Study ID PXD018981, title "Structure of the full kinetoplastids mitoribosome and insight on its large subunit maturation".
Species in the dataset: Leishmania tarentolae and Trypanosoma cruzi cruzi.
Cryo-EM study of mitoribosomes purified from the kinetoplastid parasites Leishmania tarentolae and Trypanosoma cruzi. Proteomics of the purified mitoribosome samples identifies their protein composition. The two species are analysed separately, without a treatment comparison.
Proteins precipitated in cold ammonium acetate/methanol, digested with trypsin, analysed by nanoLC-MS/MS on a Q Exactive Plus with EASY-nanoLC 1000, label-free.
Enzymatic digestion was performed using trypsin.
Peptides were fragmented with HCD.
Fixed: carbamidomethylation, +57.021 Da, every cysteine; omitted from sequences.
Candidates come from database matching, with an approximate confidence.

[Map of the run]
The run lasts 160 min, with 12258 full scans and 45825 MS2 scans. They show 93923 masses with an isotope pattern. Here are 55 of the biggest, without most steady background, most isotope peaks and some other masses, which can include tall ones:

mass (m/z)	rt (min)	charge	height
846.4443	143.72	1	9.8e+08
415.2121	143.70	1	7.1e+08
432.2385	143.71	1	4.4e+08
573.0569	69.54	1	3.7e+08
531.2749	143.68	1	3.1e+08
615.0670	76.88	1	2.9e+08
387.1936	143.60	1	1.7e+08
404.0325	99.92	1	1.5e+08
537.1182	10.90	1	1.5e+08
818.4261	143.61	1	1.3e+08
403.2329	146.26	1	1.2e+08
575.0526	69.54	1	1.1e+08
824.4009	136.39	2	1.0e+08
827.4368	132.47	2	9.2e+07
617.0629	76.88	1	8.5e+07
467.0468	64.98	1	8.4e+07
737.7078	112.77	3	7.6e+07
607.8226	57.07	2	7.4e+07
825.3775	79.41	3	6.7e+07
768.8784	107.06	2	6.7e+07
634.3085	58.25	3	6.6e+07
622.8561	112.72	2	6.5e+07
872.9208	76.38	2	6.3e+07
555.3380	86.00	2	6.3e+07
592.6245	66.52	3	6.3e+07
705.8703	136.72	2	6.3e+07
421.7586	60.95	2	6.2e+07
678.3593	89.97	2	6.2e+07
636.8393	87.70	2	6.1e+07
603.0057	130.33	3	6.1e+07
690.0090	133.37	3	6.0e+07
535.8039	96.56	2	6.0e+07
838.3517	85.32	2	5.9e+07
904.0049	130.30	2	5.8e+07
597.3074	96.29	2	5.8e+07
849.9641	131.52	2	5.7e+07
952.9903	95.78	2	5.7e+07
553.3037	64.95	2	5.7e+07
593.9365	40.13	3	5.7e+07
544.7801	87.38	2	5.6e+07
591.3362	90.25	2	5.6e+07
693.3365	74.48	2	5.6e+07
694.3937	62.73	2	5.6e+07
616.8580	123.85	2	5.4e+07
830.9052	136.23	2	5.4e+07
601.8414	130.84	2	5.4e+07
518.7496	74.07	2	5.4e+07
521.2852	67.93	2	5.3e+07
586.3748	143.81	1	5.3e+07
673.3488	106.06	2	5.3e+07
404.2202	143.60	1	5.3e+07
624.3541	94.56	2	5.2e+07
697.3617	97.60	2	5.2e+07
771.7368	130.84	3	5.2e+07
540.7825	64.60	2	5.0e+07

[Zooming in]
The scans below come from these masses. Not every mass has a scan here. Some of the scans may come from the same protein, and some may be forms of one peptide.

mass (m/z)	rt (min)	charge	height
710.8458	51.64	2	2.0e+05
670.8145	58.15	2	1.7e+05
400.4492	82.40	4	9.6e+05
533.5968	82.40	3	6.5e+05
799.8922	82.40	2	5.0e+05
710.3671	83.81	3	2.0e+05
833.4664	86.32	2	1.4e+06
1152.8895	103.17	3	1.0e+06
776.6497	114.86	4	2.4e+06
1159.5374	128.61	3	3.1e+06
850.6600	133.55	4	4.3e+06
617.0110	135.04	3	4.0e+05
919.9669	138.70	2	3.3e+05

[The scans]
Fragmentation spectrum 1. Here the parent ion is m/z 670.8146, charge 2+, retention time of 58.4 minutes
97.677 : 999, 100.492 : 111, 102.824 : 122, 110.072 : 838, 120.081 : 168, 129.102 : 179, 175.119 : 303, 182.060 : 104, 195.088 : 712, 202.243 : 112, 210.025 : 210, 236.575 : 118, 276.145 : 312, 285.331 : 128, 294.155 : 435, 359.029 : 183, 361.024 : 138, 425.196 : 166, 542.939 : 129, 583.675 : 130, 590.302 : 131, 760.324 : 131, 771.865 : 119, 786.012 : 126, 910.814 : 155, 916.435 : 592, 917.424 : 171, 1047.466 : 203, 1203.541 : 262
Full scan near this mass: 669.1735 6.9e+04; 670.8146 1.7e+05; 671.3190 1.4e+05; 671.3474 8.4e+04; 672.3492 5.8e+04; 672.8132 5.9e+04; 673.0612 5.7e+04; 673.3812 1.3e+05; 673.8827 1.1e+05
Peptide: HGVMPNDAALCR 0.99
Explained peaks: 110.072 (immonium H), 195.088 (b2), 916.435 (y8), 294.155 (b3), 276.145 (b3-H2O), 175.119 (y1), 1203.541 (y11), 1047.466 (y9), 425.196 (b4), 590.302 (y5)

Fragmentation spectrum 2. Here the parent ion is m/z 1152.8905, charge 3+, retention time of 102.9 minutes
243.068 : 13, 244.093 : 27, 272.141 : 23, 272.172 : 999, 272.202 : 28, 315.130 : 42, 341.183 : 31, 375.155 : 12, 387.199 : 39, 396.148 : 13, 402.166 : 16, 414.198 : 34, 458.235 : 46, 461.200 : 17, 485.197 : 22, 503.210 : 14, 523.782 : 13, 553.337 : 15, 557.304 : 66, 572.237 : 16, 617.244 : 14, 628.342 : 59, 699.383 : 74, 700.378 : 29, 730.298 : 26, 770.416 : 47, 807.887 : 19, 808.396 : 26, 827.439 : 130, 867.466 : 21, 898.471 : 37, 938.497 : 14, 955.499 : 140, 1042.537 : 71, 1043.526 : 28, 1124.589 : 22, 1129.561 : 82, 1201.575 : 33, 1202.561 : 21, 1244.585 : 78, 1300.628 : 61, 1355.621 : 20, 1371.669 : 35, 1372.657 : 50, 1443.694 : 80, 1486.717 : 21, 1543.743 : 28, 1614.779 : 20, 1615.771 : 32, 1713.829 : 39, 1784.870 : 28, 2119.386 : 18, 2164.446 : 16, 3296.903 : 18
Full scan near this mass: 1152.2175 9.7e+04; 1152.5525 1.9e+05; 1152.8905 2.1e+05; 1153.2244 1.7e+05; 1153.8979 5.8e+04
Peptide: none found

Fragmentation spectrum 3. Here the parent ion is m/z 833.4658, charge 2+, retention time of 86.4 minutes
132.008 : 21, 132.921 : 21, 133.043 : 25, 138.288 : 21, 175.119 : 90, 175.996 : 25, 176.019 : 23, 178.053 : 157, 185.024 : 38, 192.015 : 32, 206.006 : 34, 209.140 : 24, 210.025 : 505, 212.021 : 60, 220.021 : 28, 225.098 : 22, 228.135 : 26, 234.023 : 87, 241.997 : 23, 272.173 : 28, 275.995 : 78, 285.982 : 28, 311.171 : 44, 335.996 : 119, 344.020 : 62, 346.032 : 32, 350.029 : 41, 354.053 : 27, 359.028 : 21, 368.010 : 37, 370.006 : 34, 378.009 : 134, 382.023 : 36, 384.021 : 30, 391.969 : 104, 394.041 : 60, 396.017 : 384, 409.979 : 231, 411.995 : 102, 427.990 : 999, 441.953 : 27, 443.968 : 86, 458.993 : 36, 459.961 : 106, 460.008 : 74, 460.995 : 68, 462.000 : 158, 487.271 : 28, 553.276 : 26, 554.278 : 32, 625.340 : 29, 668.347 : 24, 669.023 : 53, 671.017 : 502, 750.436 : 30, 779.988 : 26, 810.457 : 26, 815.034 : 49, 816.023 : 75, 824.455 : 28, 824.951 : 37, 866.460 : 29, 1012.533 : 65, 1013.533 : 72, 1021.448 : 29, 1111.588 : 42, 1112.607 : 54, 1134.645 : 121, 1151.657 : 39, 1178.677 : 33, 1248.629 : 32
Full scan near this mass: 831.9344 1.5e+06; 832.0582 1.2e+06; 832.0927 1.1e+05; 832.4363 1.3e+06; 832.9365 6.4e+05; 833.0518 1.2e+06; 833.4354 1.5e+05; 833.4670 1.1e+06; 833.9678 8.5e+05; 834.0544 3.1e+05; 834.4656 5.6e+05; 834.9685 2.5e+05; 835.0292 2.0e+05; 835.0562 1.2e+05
Peptide: unassigned

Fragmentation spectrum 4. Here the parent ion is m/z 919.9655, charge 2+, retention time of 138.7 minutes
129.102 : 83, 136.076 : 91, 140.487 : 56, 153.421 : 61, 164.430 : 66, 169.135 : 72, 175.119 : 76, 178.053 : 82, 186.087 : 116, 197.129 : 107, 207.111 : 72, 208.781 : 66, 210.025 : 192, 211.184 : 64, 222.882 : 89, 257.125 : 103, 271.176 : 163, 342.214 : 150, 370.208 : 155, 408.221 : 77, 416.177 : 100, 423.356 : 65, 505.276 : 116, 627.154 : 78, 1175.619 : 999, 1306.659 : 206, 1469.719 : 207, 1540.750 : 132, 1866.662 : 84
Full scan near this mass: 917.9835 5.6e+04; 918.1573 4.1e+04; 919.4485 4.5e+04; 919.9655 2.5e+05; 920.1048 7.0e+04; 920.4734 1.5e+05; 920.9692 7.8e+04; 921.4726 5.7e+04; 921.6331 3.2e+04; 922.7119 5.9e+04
Peptide: GAGLAYMPALAWGEYLR 0.90
Explained peaks: 1175.619 (y10), 1469.719 (y12), 1306.659 (y11), 271.176 (y2-NH3), 370.208 (b5), 342.214 (a5), 1540.750 (y13), 186.087 (b3), 136.076 (immonium Y), 175.119 (y1)

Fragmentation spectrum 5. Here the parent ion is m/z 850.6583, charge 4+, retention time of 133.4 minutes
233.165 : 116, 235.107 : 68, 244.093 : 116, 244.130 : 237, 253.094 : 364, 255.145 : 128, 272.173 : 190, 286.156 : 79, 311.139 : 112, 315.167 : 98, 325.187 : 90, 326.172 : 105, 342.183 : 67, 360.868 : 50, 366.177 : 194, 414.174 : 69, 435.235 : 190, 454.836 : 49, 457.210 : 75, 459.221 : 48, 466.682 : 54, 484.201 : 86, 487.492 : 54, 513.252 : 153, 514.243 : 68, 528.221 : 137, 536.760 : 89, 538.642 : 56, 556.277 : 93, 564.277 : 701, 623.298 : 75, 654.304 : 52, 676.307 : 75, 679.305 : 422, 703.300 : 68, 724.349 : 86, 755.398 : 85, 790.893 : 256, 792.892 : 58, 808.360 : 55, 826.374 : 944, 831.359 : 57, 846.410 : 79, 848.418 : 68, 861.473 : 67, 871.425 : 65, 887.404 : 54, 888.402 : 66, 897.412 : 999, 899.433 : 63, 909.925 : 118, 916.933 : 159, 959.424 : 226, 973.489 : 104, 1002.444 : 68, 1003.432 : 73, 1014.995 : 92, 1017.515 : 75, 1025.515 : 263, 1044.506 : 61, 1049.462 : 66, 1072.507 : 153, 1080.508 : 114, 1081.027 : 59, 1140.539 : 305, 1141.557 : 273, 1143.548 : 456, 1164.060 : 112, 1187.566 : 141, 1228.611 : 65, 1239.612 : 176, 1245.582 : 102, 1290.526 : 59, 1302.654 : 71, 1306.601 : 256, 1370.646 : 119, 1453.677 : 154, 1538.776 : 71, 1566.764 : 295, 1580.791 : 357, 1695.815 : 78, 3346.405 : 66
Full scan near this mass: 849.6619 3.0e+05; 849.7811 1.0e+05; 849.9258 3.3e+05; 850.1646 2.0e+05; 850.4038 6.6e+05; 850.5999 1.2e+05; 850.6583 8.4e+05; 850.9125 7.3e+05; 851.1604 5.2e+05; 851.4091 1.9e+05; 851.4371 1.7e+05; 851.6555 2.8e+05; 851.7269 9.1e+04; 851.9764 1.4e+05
Peptide: none found

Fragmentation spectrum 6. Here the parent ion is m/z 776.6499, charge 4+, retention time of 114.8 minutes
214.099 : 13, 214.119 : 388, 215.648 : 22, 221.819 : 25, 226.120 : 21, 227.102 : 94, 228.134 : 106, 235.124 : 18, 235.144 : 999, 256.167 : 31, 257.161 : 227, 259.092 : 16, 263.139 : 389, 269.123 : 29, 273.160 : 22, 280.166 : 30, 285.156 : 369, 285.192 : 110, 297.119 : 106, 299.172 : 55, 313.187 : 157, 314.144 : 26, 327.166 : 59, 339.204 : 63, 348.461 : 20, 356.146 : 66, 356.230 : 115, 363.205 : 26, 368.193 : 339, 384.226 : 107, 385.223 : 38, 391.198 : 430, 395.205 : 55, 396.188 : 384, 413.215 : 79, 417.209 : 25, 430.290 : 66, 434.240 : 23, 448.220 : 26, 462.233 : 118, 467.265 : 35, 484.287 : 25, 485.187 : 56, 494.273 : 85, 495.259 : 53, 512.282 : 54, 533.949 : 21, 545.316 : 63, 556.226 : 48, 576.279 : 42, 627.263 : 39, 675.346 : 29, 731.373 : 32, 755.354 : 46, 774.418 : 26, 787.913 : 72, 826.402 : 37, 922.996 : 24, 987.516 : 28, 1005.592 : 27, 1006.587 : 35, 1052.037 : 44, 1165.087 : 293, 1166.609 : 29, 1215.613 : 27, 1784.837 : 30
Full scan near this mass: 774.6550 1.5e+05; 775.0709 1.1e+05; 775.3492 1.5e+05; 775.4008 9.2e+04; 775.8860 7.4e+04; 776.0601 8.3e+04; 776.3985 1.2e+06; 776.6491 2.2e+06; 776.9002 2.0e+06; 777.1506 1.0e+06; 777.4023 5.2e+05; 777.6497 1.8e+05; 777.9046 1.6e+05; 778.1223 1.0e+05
Peptide: not identified

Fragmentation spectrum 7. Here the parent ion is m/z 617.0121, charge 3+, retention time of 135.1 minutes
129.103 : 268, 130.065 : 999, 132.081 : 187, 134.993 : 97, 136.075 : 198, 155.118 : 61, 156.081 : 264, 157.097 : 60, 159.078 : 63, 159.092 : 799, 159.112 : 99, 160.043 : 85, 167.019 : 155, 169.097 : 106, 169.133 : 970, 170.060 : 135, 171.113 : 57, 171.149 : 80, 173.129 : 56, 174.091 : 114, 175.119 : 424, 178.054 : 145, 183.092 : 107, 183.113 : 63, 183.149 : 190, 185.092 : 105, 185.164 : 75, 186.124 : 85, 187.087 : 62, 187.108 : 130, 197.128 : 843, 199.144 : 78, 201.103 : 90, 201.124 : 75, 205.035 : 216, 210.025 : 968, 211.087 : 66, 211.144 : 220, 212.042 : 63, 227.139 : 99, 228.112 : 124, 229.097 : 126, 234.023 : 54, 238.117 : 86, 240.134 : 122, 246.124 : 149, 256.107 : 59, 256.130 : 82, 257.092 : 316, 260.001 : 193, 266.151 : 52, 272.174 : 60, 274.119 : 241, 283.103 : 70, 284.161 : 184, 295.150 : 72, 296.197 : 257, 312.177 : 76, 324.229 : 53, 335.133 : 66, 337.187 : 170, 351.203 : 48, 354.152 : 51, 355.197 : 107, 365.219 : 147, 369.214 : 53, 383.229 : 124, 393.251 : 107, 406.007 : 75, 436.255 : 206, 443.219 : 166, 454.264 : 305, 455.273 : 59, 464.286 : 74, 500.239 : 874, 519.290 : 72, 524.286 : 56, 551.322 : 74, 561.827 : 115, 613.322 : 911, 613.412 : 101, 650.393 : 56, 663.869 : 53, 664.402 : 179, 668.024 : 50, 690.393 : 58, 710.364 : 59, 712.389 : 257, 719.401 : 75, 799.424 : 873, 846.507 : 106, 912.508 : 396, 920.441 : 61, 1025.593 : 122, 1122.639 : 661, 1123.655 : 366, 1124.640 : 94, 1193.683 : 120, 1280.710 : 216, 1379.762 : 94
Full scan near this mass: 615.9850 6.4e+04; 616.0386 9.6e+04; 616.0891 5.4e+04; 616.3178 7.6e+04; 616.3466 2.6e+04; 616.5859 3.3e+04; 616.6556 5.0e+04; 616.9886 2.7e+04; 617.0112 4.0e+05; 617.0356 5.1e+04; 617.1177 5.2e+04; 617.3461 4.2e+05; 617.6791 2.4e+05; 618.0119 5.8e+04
Peptide: WSPVVSAPLLSVIGMHR 0.99
Explained peaks: 613.322 (y5), 500.239 (y4), 799.424 (y7), 159.092 (immonium W), 1122.639 (y10), 175.119 (y1), 912.508 (y8), 454.264 (internal PVVSA), 296.197 (internal PVV), 712.389 (y6), 274.119 (b2), 1280.710 (y12), 284.161 (internal SPV), 443.219 (y3), 246.124 (a2), 383.229 (internal SPVV), 1025.593 (y9), 1193.683 (y11), 561.827 (y10^2), 355.197 (internal VSAP), 238.117 (internal SAP-H2O), 256.130 (internal SAP), 312.177 (y2), 551.322 (internal PVVSAP), 295.150 (y2-NH3), 256.107 (b2-H2O), 690.393 (y13^2), 369.214 (internal SAPL), 324.229 (internal PLL), 266.151 (internal SPV-H2O)

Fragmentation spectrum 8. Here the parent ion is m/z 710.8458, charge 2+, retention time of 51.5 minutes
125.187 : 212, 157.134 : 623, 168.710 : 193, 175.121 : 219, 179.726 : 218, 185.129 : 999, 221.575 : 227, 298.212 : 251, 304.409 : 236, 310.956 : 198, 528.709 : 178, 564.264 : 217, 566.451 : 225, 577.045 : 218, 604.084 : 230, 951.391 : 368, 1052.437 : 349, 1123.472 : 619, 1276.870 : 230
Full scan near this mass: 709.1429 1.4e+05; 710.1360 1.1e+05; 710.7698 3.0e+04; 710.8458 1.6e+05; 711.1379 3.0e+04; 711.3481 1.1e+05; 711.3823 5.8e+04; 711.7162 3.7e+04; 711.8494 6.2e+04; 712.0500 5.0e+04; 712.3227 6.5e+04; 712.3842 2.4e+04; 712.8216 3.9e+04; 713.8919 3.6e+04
Peptide: ALIATGSQDTQCR 0.99
Explained peaks: 185.129 (b2), 157.134 (a2), 1123.472 (y10), 951.391 (y8), 1052.437 (y9), 298.212 (b3), 175.121 (y1), 564.264 (y4)

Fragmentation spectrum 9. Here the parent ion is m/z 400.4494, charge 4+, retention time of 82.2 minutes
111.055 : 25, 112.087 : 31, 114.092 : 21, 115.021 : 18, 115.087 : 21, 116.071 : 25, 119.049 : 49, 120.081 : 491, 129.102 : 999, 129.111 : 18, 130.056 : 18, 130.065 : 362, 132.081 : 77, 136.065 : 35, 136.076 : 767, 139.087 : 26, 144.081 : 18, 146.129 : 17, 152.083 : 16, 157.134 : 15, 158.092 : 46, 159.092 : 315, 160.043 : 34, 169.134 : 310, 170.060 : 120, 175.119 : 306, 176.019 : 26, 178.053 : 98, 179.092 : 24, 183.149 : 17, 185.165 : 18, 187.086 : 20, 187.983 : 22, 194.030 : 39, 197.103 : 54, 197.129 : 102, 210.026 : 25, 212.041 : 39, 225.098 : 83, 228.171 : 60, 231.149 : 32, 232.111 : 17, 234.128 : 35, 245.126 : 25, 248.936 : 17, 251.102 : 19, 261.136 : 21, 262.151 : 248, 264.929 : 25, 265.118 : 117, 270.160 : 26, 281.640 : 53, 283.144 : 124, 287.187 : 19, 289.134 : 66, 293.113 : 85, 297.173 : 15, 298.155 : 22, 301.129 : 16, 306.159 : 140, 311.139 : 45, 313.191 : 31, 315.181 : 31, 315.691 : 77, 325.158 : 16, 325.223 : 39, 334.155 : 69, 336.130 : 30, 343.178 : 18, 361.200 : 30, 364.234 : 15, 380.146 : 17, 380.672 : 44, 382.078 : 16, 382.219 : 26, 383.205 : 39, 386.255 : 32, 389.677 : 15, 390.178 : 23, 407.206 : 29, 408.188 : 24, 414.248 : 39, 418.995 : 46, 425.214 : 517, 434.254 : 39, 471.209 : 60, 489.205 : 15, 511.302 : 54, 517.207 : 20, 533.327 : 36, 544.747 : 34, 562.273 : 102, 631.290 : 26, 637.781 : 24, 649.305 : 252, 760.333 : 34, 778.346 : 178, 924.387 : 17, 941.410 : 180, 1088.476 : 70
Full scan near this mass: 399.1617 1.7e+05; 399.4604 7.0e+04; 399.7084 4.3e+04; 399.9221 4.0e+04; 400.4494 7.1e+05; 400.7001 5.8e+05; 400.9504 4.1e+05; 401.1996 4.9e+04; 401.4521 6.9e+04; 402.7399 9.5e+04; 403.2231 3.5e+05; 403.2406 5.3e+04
Peptide: PVKWFYESHYSR 0.90
Explained peaks: 136.076 (immonium Y), 425.214 (y3), 120.081 (immonium F), 159.092 (immonium W), 169.134 (a2), 175.119 (y1), 649.305 (y5), 262.151 (y2), 941.410 (y7), 778.346 (y6), 306.159 (internal WF-CO), 283.144 (internal FY-CO), 265.118 (internal YE-CO), 562.273 (y4), 197.129 (b2), 293.113 (internal YE), 225.098 (internal SH), 1088.476 (y8), 334.155 (internal WF), 471.209 (y7^2), 228.171 (internal VK), 511.302 (b4), 197.103 (internal SH-CO), 281.640 (y4^2), 158.092 (y1-NH3), 311.139 (internal FY), 380.672 (y6-H2O^2), 325.223 (b3), 414.248 (internal VKW), 760.333 (y6-H2O), 544.747 (y8^2), 315.181 (internal KW), 112.087 (immonium R-NH3), 407.206 (y3-H2O), 631.290 (y5-H2O), 245.126 (y2-NH3), 408.188 (y3-NH3), 637.781 (y9^2), 517.207 (internal YESH), 251.102 (internal YS), 287.187 (internal KW-CO), 924.387 (y7-NH3), 380.146 (internal YES), 325.158 (y5^2), 301.129 (internal HY), 389.677 (y6^2)

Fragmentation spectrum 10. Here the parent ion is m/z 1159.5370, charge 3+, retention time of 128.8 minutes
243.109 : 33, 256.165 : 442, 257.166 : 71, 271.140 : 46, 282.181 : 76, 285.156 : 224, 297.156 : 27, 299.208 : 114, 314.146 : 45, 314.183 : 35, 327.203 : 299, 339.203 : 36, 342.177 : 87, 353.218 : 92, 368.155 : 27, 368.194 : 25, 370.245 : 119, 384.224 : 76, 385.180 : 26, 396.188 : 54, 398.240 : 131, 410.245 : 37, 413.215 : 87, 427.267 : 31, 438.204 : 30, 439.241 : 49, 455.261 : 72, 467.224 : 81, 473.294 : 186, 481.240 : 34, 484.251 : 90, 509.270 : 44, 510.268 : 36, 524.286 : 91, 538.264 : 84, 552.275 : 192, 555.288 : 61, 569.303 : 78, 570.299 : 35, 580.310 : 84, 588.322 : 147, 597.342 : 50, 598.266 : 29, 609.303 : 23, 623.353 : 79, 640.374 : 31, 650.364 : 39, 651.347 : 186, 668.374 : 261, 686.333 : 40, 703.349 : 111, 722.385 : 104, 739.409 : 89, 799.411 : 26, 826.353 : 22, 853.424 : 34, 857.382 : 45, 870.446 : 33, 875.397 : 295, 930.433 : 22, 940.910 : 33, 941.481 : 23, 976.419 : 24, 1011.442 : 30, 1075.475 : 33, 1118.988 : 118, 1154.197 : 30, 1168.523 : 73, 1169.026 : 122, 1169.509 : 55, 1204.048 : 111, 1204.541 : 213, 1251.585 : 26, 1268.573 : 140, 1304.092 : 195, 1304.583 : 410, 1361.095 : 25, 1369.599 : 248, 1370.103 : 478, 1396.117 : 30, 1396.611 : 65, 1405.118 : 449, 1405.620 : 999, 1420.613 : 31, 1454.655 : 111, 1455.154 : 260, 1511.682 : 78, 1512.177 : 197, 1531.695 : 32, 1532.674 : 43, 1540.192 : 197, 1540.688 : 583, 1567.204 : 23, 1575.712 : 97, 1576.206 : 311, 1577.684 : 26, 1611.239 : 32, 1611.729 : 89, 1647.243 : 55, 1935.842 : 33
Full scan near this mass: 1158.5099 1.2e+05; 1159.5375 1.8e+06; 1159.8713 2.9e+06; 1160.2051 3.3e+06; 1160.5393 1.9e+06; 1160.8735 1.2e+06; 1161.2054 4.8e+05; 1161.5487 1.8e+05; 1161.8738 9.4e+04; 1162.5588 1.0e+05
Peptide: no peptide assigned

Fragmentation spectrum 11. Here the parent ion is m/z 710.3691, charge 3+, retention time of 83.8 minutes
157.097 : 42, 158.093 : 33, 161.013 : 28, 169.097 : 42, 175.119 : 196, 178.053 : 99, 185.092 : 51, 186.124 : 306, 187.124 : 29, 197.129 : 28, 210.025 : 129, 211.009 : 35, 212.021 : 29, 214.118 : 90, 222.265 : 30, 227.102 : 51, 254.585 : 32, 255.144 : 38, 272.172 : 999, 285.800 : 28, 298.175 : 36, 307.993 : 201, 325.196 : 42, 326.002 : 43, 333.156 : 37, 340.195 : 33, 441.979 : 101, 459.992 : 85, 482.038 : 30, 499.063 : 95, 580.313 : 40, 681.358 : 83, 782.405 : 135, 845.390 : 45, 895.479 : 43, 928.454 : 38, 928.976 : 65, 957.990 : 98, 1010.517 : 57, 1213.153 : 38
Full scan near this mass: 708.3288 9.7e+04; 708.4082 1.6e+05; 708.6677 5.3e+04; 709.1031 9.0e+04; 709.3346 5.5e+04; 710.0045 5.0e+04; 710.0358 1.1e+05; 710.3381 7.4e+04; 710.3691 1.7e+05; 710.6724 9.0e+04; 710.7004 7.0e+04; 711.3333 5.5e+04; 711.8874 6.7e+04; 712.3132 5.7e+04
Peptide: NVSHRPVVNDDLTTEYLR selected as M+1 0.90
Explained peaks: 186.124 (a2), 175.119 (y1), 782.405 (y6), 957.990 (y16^2), 214.118 (b2), 681.358 (y5), 1010.517 (y8), 580.313 (y4), 158.093 (y1-NH3)

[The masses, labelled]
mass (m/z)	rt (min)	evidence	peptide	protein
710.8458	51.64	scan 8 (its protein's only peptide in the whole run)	ALIATGSQDTQCR	Wd-40 repeat protein (A0A640KNI2) (rests on one peptide)
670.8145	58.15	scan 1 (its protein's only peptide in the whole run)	HGVMPNDAALCR	Pentacotripeptide-repeat region of PRORP domain-containing protein (A0A640KKC2) (rests on one peptide)
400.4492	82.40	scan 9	PVKWFYESHYSR	Chromosome passenger complex (CPC) protein INCENP N terminal (A0A640KUY9)
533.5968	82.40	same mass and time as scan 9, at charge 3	PVKWFYESHYSR	Chromosome passenger complex (CPC) protein INCENP N terminal (A0A640KUY9)
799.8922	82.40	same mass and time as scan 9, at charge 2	PVKWFYESHYSR	Chromosome passenger complex (CPC) protein INCENP N terminal (A0A640KUY9)
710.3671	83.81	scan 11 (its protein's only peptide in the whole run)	NVSHRPVVNDDLTTEYLR selected as M+1	Pentacotripeptide-repeat region of PRORP domain-containing protein (A0A640KKC2) (rests on one peptide)
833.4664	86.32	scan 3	unlabelled	-
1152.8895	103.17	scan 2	unlabelled	-
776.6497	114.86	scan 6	unlabelled	-
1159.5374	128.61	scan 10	unlabelled	-
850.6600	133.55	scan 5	unlabelled	-
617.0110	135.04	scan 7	WSPVVSAPLLSVIGMHR	Uncharacterized protein (A0A640KU65)
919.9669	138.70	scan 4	GAGLAYMPALAWGEYLR	Uncharacterized protein (A0A640KU65)

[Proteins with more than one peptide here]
- Scans 1 and 11: 2 peptides of Pentacotripeptide-repeat region of PRORP domain-containing protein (LtaPh_2811000, A0A640KKC2). These scans cover residues 58-69 and 137-154 of its 627 residues.
- Scans 4 and 7: 2 peptides of Uncharacterized protein (LtaPh_3104000, A0A640KU65). These scans cover residues 416-432 and 470-486 of its 730 residues.